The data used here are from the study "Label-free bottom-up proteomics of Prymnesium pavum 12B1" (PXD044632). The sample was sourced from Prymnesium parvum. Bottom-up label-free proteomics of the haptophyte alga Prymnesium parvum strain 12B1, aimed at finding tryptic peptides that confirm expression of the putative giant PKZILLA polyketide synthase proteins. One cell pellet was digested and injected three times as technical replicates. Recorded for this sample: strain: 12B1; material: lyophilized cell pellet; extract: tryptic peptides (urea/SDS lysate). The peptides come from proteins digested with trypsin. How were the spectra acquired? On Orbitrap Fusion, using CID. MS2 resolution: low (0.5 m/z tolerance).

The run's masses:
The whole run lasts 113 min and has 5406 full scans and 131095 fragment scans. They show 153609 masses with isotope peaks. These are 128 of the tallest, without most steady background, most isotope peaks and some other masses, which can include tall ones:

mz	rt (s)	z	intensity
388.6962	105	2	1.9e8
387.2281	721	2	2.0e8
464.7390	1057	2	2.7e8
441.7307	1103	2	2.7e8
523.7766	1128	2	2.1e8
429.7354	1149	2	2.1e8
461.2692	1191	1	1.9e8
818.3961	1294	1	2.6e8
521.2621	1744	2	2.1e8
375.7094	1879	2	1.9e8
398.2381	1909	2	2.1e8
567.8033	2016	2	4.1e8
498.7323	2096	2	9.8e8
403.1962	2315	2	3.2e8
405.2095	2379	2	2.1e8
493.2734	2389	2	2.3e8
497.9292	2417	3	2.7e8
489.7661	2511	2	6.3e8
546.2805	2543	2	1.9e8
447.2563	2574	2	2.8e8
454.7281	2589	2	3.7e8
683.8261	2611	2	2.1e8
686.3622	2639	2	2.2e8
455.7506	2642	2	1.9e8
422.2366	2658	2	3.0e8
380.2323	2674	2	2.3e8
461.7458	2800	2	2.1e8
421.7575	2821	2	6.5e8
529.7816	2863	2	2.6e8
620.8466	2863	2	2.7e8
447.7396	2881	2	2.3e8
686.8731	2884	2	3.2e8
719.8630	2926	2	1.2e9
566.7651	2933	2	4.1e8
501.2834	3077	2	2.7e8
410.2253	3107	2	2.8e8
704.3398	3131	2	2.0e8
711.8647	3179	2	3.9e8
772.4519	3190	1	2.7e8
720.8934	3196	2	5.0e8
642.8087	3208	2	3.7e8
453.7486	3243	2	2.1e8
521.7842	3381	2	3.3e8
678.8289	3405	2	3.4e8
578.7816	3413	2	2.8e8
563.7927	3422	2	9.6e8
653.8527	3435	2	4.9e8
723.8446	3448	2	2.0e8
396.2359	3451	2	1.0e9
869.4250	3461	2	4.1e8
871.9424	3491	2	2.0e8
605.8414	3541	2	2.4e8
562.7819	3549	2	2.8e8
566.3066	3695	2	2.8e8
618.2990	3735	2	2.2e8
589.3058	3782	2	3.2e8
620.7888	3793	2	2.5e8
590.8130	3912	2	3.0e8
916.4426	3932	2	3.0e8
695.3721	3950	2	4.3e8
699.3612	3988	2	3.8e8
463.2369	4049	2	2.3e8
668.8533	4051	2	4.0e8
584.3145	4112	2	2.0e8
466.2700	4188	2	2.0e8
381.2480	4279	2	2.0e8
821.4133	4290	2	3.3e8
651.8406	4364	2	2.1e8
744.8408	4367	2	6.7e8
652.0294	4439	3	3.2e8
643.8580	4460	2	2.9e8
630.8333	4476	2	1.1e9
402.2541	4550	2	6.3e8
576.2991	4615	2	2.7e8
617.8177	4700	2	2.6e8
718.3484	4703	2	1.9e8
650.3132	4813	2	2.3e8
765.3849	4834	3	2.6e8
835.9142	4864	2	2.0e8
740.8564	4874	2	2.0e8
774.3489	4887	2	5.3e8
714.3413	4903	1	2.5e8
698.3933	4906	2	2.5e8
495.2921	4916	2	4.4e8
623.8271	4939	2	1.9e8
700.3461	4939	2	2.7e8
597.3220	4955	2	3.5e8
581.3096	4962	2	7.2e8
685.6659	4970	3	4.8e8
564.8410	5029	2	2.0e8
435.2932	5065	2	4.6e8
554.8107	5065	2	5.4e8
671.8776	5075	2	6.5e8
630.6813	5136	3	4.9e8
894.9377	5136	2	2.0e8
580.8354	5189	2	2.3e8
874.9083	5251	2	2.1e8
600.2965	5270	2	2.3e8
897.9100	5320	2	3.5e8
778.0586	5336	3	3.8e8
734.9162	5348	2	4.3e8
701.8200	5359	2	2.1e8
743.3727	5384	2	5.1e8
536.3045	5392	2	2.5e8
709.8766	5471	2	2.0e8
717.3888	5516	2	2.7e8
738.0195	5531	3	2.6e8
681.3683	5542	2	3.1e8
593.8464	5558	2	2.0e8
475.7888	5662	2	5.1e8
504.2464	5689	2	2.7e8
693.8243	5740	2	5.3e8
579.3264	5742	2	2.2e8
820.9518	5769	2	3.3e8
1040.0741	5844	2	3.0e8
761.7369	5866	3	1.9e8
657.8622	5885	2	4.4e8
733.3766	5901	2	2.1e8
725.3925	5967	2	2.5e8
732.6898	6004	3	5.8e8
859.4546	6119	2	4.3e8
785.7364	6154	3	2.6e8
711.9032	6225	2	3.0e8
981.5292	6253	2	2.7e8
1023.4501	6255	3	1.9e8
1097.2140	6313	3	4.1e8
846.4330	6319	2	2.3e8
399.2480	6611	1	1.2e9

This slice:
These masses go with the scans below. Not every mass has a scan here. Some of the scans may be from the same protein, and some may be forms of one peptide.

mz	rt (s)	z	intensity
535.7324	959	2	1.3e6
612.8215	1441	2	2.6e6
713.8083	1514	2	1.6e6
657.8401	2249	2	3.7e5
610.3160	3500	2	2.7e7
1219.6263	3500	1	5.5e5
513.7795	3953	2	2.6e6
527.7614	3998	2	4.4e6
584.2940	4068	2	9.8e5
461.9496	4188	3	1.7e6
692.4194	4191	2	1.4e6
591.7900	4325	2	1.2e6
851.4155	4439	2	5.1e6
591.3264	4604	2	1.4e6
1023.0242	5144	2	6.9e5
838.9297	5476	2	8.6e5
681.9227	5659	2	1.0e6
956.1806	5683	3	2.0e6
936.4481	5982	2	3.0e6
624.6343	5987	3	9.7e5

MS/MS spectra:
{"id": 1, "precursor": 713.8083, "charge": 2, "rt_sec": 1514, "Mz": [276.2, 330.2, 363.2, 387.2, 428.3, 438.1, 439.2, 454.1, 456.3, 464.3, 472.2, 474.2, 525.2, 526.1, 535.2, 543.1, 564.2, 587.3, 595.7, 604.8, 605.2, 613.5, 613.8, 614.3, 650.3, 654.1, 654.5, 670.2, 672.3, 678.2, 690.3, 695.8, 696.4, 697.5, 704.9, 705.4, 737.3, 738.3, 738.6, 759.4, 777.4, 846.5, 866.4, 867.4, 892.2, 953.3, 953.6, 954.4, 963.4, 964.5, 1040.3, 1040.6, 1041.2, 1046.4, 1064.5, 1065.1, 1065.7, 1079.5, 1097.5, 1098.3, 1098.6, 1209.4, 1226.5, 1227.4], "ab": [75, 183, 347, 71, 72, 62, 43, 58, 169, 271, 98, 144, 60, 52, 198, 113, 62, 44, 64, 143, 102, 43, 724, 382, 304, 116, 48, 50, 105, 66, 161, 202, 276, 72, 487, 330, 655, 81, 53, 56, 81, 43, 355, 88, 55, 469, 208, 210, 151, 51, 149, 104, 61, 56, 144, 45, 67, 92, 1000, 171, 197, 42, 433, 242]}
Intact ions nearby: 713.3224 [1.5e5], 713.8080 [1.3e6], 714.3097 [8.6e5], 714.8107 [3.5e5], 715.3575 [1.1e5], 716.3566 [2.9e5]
Peaks accounted for:
276.2 y2
363.2 y3
464.3 y4
535.2 y5
650.3 y6
737.3 y7
866.4 y8
953.3 y9
1040.3 y10
1097.5 y11
1226.5 y12
613.8 y12²⁺
670.2 y13²⁺
330.2 b3
387.2 b4
474.2 b5
690.3 b7
777.4 b8
963.4 b10
1064.5 b11
1079.5 y11-H2O
604.8 y12-H2O²⁺
456.3 b5-H2O
543.1 b6-H2O
672.3 b7-H2O
759.4 b8-H2O
1046.4 b11-H2O
704.9 precursor-H2O²⁺
738.3 y7 isotope
867.4 y8 isotope
964.5 b10 isotope
1227.4 y12 isotope
Proposed peptide: SLEGSSESDATSEK - confident
From: Ubiquitin fusion degradation protein 1 homolog (AB1Y20_009155, A0AB34K4V5)

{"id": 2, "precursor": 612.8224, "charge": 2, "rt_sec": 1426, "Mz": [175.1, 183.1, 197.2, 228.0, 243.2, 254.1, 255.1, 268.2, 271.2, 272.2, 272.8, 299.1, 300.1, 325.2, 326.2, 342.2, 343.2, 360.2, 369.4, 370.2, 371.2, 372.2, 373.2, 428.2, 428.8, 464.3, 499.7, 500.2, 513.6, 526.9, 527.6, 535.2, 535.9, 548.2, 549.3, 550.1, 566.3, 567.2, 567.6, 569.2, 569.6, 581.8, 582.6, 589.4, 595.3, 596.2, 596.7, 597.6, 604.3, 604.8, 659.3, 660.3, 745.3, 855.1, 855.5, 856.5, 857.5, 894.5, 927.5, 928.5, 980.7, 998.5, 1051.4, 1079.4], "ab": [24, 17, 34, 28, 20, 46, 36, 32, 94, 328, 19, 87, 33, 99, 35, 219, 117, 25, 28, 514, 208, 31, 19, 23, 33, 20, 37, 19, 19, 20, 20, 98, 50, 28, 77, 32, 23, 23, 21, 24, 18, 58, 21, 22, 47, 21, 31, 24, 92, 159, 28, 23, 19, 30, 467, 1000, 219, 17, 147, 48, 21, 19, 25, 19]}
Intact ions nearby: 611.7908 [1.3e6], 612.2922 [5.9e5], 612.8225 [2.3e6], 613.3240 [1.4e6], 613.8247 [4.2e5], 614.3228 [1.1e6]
Peaks accounted for:
175.1 y1
360.2 y3
659.3 y6
855.5 y8
535.2 y11²⁺
299.1 b4
370.2 b5
566.3 b7
548.2 b7-H2O
271.2 a4
342.2 a5 or y3-H2O
604.8 precursor-NH3²⁺
Proposed peptide: GVAAAPVNNANAR - confident
From: Beta-hexosaminidase (AB1Y20_007390, A0AB34IVA8)

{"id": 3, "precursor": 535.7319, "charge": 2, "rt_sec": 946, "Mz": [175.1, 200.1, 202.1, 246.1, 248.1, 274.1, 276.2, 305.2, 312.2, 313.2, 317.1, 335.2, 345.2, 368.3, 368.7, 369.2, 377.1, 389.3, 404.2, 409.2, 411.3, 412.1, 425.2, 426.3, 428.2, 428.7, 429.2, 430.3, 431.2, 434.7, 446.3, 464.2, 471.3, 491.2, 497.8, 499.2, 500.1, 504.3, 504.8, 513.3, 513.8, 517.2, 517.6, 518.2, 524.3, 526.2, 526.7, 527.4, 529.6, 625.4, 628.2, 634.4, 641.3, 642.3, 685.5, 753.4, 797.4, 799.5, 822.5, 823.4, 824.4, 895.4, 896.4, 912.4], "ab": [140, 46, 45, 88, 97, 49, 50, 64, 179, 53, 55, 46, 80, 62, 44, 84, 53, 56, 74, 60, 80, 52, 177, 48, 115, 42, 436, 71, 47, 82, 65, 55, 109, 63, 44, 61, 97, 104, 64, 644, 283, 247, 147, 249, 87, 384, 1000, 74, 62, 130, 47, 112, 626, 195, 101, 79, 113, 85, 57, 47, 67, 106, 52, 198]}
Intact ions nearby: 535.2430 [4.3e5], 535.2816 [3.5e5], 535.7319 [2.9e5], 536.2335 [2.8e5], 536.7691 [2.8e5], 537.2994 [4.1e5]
Peaks accounted for: no assignments
Proposed peptide: unassigned

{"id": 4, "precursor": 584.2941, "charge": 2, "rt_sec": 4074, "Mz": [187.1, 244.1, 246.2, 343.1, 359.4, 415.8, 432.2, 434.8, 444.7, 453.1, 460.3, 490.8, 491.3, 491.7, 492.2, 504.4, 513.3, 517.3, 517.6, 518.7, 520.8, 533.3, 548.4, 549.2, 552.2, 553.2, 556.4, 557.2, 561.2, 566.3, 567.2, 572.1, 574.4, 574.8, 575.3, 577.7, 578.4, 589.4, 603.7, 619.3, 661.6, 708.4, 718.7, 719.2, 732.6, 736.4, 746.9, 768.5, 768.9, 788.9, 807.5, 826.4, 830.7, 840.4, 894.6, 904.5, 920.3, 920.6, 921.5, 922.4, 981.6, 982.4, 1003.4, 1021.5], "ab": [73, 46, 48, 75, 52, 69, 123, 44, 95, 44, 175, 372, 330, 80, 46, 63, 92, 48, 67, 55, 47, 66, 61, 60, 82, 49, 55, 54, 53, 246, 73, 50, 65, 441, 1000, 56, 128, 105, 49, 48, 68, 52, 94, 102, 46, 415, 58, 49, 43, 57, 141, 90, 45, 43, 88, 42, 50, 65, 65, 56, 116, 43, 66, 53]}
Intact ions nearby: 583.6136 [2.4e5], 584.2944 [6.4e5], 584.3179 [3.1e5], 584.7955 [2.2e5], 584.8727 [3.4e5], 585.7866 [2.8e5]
Peaks accounted for:
359.4 y3
460.3 y4
589.4 y5
736.4 y6
807.5 y7
894.6 y8
981.6 y9
491.3 y9²⁺
187.1 b2
432.2 b5
708.4 b7
922.4 b9
1021.5 b10
343.1 b4-H2O
561.2 b6-H2O
904.5 b9-H2O
575.3 precursor-H2O²⁺
982.4 y9 isotope
Proposed peptide: ADSSAFETIVK - confident
From: Uncharacterized protein (AB1Y20_017152, A0AB34I9B9)

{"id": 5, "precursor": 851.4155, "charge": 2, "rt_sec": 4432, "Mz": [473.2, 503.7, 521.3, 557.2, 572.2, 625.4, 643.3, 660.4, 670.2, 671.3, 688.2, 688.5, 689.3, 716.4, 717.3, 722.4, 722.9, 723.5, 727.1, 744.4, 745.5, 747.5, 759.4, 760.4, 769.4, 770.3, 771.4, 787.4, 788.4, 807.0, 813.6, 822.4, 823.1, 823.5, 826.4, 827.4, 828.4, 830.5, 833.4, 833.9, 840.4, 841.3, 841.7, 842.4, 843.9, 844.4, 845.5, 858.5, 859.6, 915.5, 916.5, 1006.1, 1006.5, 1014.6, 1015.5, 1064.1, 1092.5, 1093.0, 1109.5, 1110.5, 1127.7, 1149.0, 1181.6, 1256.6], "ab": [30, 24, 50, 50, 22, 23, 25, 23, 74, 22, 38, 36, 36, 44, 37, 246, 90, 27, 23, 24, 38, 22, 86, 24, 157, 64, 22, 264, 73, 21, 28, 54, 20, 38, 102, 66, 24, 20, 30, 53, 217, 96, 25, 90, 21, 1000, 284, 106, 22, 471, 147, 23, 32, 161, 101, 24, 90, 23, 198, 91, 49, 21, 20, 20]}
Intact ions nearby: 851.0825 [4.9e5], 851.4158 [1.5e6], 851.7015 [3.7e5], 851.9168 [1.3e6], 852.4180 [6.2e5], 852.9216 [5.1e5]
Peaks accounted for:
521.3 y4
747.5 y6
844.4 y7
915.5 y8
1014.6 y9
1127.7 y10
1256.6 y11
787.4 b7
858.5 b8
1181.6 b11
826.4 y7-H2O
557.2 b5-H2O
670.2 b6-H2O
769.4 b7-H2O
840.4 b8-H2O
660.4 a6
759.4 a7
830.5 a8
770.3 b7-H2O isotope
788.4 b7 isotope
841.3 b8-H2O isotope
845.5 y7 isotope
859.6 b8 isotope
916.5 y8 isotope
1015.5 y9 isotope
Proposed peptide: SQTEEIVAPPESTWK - confident
From: Uncharacterized protein (AB1Y20_002560, A0AB34JB72)

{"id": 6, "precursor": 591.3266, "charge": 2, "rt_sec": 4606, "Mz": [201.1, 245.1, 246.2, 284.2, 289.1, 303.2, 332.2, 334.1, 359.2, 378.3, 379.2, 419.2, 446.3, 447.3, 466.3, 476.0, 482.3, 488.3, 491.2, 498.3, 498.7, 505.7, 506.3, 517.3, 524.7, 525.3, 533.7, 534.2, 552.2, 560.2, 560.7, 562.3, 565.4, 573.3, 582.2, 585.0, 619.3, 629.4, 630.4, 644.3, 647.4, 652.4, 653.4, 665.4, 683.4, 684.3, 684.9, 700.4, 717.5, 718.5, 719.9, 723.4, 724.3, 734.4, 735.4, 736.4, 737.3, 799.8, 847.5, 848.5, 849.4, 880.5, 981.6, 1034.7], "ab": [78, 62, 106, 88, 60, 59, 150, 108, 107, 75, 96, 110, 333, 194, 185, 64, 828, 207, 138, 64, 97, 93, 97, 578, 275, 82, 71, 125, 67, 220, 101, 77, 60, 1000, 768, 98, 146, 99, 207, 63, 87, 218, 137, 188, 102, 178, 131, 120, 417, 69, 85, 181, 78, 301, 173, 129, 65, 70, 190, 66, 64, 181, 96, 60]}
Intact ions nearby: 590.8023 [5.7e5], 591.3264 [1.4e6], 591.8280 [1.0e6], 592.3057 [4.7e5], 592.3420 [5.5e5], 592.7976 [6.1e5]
Peaks accounted for:
246.2 y2
359.2 y3
446.3 y4
517.3 y5
630.4 y6
717.5 y7
880.5 y8
981.6 y9
201.1 b2
552.2 b5
665.4 b6
482.3 y9-H2O²⁺
284.2 b3-H2O
534.2 b5-H2O
647.4 b6-H2O
582.2 precursor-H2O²⁺
Proposed peptide: LSTYSIASIAR - confident
From: Ubiquitin fusion degradation protein 1 homolog (AB1Y20_009155, A0AB34K4V5)

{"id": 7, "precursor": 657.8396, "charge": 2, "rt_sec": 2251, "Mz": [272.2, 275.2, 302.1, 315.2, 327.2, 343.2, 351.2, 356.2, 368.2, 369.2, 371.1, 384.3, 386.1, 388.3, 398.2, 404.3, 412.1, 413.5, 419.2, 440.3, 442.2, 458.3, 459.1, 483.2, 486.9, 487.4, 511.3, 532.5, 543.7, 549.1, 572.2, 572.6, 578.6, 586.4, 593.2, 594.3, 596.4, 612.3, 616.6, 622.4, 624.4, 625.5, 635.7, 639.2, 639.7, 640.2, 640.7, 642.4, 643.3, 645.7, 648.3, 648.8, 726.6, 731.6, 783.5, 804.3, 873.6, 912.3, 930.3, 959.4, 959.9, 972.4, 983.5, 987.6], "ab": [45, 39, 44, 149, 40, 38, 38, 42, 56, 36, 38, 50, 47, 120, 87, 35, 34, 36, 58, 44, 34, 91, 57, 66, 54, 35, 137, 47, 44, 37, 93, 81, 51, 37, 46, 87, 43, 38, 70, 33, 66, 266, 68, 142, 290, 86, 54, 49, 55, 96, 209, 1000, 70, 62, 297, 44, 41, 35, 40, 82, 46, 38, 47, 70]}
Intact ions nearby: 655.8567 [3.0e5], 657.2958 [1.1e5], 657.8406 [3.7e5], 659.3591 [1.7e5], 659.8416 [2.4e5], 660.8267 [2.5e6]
Peaks accounted for:
315.2 y3
625.5 y7
726.6 y8
783.5 y9
987.6 y11
511.3 y6-NH3
368.2 b4-NH3
572.2 b6-NH3
983.5 b11-NH3
648.8 precursor-H2O²⁺
Proposed peptide: QAQGFGTPAAAPAK - confident
From: Prolyl 3,4-dihydroxylase TPA1/OFD1 N-terminal domain-containing protein (AB1Y20_000799, A0AB34KBG1)

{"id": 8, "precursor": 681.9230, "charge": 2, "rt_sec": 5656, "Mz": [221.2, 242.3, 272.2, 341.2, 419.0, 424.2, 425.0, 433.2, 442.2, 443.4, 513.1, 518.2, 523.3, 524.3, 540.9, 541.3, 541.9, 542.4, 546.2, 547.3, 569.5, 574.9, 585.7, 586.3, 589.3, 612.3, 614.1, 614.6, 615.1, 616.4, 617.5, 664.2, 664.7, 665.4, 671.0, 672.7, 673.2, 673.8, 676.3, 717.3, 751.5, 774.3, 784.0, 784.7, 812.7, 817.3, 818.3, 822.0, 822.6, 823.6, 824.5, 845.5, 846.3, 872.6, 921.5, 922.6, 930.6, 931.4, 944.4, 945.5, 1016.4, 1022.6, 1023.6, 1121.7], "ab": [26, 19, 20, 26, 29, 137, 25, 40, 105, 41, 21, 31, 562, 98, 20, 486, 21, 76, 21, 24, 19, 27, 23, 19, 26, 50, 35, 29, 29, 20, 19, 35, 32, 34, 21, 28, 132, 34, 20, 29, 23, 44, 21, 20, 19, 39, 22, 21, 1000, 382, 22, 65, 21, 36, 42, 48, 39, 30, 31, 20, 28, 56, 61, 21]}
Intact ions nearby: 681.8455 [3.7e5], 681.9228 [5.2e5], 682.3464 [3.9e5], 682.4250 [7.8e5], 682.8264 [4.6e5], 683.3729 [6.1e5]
Peaks accounted for:
612.3 y5
822.6 y7
921.5 y8
1022.6 y9
1121.7 y10
341.2 b4
442.2 b5
541.3 b6
751.5 b8
424.2 b5-H2O
523.3 b6-H2O
425.0 b5-H2O isotope
443.4 b5 isotope
524.3 b6-H2O isotope
823.6 y7 isotope
Proposed peptide: AAVVTVPLPVLQR - probable
From: Amine oxidase (AB1Y20_001243, A0AB34KCT6)

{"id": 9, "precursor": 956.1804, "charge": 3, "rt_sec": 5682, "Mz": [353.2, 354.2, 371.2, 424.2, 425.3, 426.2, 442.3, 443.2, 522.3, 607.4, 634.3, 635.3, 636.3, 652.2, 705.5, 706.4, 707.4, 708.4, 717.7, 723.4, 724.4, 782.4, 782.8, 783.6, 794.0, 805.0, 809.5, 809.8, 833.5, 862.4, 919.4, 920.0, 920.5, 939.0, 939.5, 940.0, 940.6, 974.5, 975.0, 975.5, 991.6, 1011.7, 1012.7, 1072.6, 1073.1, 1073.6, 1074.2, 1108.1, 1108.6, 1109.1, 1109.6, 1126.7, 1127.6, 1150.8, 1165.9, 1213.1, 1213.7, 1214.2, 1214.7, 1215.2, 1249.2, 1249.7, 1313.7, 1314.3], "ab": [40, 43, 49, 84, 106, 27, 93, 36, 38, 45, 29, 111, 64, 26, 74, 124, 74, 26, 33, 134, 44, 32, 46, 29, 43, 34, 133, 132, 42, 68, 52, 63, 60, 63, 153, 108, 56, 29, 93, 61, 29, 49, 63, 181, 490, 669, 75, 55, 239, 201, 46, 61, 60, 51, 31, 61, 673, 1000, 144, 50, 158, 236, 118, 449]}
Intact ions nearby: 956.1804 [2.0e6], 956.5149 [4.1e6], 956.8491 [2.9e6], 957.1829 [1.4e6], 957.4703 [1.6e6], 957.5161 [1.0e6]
Peaks accounted for:
782.4 y8
1011.7 y11
1126.7 y12
939.0 y19²⁺
975.0 y20²⁺
1072.6 y22²⁺
1108.1 y23²⁺
1213.7 y25²⁺
809.5 y25³⁺
1313.7 y27²⁺
442.3 b4
652.2 b6
723.4 b7
353.2 b3-H2O
354.2 b3-NH3
424.2 b4-H2O
425.3 b4-NH3
522.3 b5-NH3
634.3 b6-H2O
635.3 b6-NH3
705.5 b7-H2O
706.4 b7-NH3
426.2 b4-NH3 isotope
443.2 b4 isotope
707.4 b7-NH3 isotope
724.4 b7 isotope
Proposed peptide: QLEAPIAPVAPVGRPEDDASAPLALAAAR - probable
From: Ribosome silencing factor (AB1Y20_011833, A0AB34IJJ9)

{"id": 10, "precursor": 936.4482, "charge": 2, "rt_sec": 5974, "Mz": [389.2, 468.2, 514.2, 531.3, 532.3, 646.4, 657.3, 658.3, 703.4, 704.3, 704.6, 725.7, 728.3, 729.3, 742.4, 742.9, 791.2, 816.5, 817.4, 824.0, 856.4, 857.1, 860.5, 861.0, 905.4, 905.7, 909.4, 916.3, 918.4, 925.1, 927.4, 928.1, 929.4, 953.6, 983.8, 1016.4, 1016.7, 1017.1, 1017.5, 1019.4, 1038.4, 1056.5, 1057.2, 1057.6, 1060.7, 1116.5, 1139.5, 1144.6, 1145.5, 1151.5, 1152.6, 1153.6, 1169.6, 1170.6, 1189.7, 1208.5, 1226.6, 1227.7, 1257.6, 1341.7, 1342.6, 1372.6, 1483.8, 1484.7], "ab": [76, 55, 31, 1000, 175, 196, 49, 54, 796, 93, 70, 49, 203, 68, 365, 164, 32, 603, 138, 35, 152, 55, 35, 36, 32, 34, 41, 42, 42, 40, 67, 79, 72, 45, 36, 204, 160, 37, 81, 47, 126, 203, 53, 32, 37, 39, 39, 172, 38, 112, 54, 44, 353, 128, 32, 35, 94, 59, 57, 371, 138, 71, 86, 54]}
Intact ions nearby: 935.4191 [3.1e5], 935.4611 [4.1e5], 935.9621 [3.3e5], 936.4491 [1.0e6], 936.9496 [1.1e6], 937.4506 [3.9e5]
Peaks accounted for:
531.3 y5
1016.4 y11
856.4 b8
1341.7 b14
742.4 y9-NH3
1226.6 y13-H2O
909.4 b9-H2O
532.3 y5 isotope
1342.6 b14 isotope
Proposed peptide: GEERGVEVAWGGGGEGAVR - probable
From: MutL C-terminal dimerisation domain-containing protein (AB1Y20_012681, A0AB34IIJ9)

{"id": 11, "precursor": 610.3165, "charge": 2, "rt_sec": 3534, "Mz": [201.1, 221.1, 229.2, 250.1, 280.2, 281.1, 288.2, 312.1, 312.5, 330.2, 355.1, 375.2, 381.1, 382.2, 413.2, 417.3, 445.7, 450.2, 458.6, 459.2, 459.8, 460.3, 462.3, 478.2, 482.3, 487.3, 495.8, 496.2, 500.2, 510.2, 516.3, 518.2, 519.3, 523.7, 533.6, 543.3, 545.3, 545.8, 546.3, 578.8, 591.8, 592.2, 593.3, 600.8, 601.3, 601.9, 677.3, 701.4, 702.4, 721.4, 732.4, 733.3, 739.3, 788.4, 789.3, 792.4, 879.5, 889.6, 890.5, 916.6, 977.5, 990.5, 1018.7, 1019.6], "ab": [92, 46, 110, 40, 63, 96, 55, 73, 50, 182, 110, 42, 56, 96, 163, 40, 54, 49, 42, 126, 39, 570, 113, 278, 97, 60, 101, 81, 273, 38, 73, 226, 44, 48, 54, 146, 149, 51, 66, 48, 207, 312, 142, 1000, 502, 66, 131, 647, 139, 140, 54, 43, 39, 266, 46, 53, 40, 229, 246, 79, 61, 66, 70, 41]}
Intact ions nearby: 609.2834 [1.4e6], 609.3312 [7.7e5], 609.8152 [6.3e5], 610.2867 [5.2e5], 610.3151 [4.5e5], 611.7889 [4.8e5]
Peaks accounted for:
375.2 y3
462.3 y4
701.4 y7
788.4 y8
889.6 y9
990.5 y10
495.8 y10²⁺
229.2 b2
330.2 b3
518.2 b5
516.3 y5-NH3
312.1 b3-H2O
413.2 b4-H2O
500.2 b5-H2O
739.3 b8-H2O
201.1 a2
600.8 precursor-H2O²⁺
519.3 b5 isotope
702.4 y7 isotope
789.3 y8 isotope
Proposed peptide: DLTTSPAASLSR isolated at M+1 - confident
From: Beta-hexosaminidase (AB1Y20_007390, A0AB34IVA8)

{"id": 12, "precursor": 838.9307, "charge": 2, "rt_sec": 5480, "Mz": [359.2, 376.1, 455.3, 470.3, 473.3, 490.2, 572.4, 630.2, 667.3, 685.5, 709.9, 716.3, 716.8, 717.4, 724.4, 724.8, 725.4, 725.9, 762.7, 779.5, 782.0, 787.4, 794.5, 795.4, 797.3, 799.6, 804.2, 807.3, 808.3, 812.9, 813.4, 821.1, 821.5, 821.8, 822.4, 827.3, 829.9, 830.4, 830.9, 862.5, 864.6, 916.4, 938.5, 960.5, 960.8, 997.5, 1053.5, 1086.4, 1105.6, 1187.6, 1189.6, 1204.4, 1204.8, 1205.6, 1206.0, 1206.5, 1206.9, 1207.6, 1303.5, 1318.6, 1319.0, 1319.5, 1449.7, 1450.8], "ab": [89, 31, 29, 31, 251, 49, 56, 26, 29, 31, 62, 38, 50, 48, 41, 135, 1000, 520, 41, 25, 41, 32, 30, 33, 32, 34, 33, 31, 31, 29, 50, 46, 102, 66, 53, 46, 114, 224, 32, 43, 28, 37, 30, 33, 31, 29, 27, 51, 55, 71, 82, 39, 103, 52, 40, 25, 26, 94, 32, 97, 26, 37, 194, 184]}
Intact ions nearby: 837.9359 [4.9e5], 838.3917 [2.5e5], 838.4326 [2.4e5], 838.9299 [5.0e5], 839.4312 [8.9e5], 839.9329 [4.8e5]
Peaks accounted for:
359.2 y3
473.3 y4
685.5 y6
813.4 y7
960.5 y8
1189.6 y10
1449.7 y12
725.4 y12²⁺
782.0 y13²⁺
717.4 b6
864.6 b7
1105.6 b9
1204.8 b10
1318.6 b11
455.3 y4-H2O
667.3 y6-H2O
795.4 y7-H2O
470.3 b4-H2O
1187.6 b10-NH3
829.9 precursor-H2O²⁺
1450.8 y12 isotope
Proposed peptide: NLPYTQFQIVNPDK - confident
From: Ubiquitin fusion degradation protein 1 homolog (AB1Y20_009155, A0AB34K4V5)

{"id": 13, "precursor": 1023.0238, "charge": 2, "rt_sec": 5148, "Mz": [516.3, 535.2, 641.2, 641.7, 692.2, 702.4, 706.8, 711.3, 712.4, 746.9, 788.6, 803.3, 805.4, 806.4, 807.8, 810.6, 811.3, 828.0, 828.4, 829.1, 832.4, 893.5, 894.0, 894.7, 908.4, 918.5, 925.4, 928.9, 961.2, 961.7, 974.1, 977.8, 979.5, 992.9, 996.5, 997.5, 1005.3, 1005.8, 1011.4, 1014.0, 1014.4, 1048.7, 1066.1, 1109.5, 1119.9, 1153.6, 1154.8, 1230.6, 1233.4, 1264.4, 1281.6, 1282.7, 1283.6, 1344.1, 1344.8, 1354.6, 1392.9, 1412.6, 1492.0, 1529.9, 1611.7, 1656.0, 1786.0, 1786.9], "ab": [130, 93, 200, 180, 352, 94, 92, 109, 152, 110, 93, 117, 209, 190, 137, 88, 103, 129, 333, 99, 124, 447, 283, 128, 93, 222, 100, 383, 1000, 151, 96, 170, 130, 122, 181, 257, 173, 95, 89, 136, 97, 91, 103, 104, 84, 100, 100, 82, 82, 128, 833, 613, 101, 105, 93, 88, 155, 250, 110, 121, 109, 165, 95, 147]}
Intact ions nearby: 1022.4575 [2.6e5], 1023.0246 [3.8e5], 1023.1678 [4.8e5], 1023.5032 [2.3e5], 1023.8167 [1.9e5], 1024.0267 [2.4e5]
Peaks accounted for:
692.2 y8
805.4 y9
918.5 y10
1230.6 y13
1344.8 y14
1529.9 y16
979.5 y20²⁺
516.3 b5
925.4 b9-H2O
996.5 b10-H2O
997.5 b10-NH3
1109.5 b11-H2O
1014.0 precursor-H2O²⁺
Proposed peptide: SLSLDGQNQALLISGESGAGK - probable
From: Myosin-1 (AB1Y20_021645, A0AB34JIV0)

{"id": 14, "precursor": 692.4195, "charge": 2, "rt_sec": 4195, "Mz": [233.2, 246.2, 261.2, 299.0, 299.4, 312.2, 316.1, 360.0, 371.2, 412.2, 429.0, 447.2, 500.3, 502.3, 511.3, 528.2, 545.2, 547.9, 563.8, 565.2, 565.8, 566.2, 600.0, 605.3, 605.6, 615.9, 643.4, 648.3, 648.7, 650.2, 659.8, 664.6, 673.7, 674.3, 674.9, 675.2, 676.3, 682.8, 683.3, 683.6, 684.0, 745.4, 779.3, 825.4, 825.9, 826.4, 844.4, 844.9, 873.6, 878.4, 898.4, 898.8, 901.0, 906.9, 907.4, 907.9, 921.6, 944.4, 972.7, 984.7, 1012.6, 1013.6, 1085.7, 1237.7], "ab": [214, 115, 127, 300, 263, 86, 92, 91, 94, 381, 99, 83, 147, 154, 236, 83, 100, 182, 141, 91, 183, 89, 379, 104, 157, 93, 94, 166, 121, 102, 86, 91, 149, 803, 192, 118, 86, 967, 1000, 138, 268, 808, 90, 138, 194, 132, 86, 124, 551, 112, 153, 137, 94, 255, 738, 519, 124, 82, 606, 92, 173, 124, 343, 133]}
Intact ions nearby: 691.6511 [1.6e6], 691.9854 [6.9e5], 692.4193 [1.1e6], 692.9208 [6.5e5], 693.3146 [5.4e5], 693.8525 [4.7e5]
Peaks accounted for:
246.2 y2
648.3 y6
745.4 y7
873.6 y8
972.7 y9
1085.7 y10
600.0 y11²⁺
299.0 b3
412.2 b4
511.3 b5
1237.7 b12
500.3 y5-NH3
683.3 precursor-H2O²⁺
Proposed peptide: NALLVKPMLGTVK - confident
From: Uncharacterized protein (AB1Y20_002560, A0AB34JB72)

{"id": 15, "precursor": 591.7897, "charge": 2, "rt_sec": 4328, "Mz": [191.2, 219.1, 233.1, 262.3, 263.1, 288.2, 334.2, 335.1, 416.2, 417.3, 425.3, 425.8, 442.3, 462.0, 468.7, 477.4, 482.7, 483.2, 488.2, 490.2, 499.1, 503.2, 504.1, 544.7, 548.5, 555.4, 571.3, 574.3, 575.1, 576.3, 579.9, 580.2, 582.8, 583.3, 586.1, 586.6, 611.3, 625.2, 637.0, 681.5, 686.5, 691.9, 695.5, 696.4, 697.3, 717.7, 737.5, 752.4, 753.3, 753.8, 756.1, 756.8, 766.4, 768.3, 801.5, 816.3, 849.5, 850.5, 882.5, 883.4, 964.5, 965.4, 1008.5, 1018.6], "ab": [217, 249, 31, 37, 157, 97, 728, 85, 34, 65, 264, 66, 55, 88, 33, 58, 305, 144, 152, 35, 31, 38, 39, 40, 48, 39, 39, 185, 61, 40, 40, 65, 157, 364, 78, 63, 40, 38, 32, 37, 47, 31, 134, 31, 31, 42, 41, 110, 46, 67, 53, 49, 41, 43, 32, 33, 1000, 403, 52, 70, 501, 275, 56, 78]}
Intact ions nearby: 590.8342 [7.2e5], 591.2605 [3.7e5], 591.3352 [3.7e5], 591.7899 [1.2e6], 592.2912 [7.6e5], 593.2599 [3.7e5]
Peaks accounted for:
288.2 y2
417.3 y3
488.2 y4
752.4 y6
849.5 y7
425.3 y7²⁺
964.5 y8
482.7 y8²⁺
219.1 b2
334.2 b3
695.5 b6
766.4 b7
1008.5 b9
571.3 y5-H2O
191.2 a2
583.3 precursor-H2O²⁺
696.4 b6 isotope
753.3 y6 isotope
850.5 y7 isotope
965.4 y8 isotope
Proposed peptide: AFDPYTAEIR - confident
From: Pre-mRNA-splicing factor SYF2 (AB1Y20_004310, A0AB34IZX0)

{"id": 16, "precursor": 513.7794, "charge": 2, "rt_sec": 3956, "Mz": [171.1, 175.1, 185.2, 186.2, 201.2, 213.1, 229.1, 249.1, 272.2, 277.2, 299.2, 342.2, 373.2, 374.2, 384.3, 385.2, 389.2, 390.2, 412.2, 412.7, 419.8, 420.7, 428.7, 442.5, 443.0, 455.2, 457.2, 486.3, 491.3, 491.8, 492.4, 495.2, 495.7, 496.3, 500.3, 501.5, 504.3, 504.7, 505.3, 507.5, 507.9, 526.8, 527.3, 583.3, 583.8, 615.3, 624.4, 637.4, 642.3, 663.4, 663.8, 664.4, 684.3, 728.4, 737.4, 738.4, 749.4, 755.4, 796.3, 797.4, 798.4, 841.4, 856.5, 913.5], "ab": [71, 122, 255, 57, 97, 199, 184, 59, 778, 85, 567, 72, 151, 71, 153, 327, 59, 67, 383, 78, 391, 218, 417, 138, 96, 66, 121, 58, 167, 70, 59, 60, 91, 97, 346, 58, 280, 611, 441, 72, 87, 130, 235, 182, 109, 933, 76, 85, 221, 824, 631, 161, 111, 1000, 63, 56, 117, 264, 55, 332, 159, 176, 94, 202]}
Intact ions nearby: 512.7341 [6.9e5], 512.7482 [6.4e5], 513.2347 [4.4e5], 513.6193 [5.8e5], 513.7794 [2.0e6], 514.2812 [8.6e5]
Peaks accounted for:
175.1 y1
272.2 y2
385.2 y3
500.3 y4
615.3 y5
728.4 y6
856.5 y7
428.7 y7²⁺
913.5 y8
457.2 y8²⁺
171.1 b2
299.2 b3
412.2 b4
527.3 b5
642.3 b6
755.4 b7
624.4 b6-H2O
737.4 b7-H2O
384.3 a4
504.7 precursor-H2O²⁺
501.5 y4 isotope
Proposed peptide: LGQLDDLPR - confident
From: Ribosome silencing factor (AB1Y20_011833, A0AB34IJJ9)

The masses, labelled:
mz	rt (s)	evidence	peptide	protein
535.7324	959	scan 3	not assigned	-
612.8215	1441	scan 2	GVAAAPVNNANAR	Beta-hexosaminidase (A0AB34IVA8)
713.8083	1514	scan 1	SLEGSSESDATSEK	Ubiquitin fusion degradation protein 1 homolog (A0AB34K4V5)
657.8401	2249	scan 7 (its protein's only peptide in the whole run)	QAQGFGTPAAAPAK	Prolyl 3,4-dihydroxylase TPA1/OFD1 N-terminal domain-containing protein (A0AB34KBG1) (rests on one peptide)
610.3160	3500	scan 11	DLTTSPAASLSR isolated at M+1	Beta-hexosaminidase (A0AB34IVA8)
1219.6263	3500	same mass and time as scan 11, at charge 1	DLTTSPAASLSR isolated at M+1	Beta-hexosaminidase (A0AB34IVA8)
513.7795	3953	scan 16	LGQLDDLPR	Ribosome silencing factor (A0AB34IJJ9)
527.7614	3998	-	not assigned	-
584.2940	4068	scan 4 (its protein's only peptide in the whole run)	ADSSAFETIVK	Uncharacterized protein (A0AB34I9B9) (rests on one peptide)
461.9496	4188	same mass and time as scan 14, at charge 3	NALLVKPMLGTVK	Uncharacterized protein (A0AB34JB72)
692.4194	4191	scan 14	NALLVKPMLGTVK	Uncharacterized protein (A0AB34JB72)
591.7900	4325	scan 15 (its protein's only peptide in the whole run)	AFDPYTAEIR	Pre-mRNA-splicing factor SYF2 (A0AB34IZX0) (rests on one peptide)
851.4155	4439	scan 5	SQTEEIVAPPESTWK	Uncharacterized protein (A0AB34JB72)
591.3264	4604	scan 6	LSTYSIASIAR	Ubiquitin fusion degradation protein 1 homolog (A0AB34K4V5)
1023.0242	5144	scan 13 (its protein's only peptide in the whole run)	SLSLDGQNQALLISGESGAGK	Myosin-1 (A0AB34JIV0) (rests on one peptide)
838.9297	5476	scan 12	NLPYTQFQIVNPDK	Ubiquitin fusion degradation protein 1 homolog (A0AB34K4V5)
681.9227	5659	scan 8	AAVVTVPLPVLQR	Amine oxidase (A0AB34KCT6)
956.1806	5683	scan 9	QLEAPIAPVAPVGRPEDDASAPLALAAAR	Ribosome silencing factor (A0AB34IJJ9)
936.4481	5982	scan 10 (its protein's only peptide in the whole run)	GEERGVEVAWGGGGEGAVR	MutL C-terminal dimerisation domain-containing protein (A0AB34IIJ9) (rests on one peptide)
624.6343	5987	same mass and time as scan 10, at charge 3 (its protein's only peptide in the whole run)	GEERGVEVAWGGGGEGAVR	MutL C-terminal dimerisation domain-containing protein (A0AB34IIJ9) (rests on one peptide)

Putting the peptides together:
- Scans 1, 6 and 12: 3 peptides of Ubiquitin fusion degradation protein 1 homolog (AB1Y20_009155, A0AB34K4V5). These scans cover residues 38-48, 78-91 and 317-330 of its 436 residues.
- Scans 2 and 11: 2 peptides of Beta-hexosaminidase (AB1Y20_007390, A0AB34IVA8). These scans cover residues 483-494 and 506-518 of its 542 residues.
- Scans 5 and 14: 2 peptides of Uncharacterized protein (AB1Y20_002560, A0AB34JB72). These scans cover residues 36-48 and 204-218 of its 233 residues.
- Scans 9 and 16: 2 peptides of Ribosome silencing factor (AB1Y20_011833, A0AB34IJJ9). These scans cover residues 51-79 and 254-262 of its 357 residues.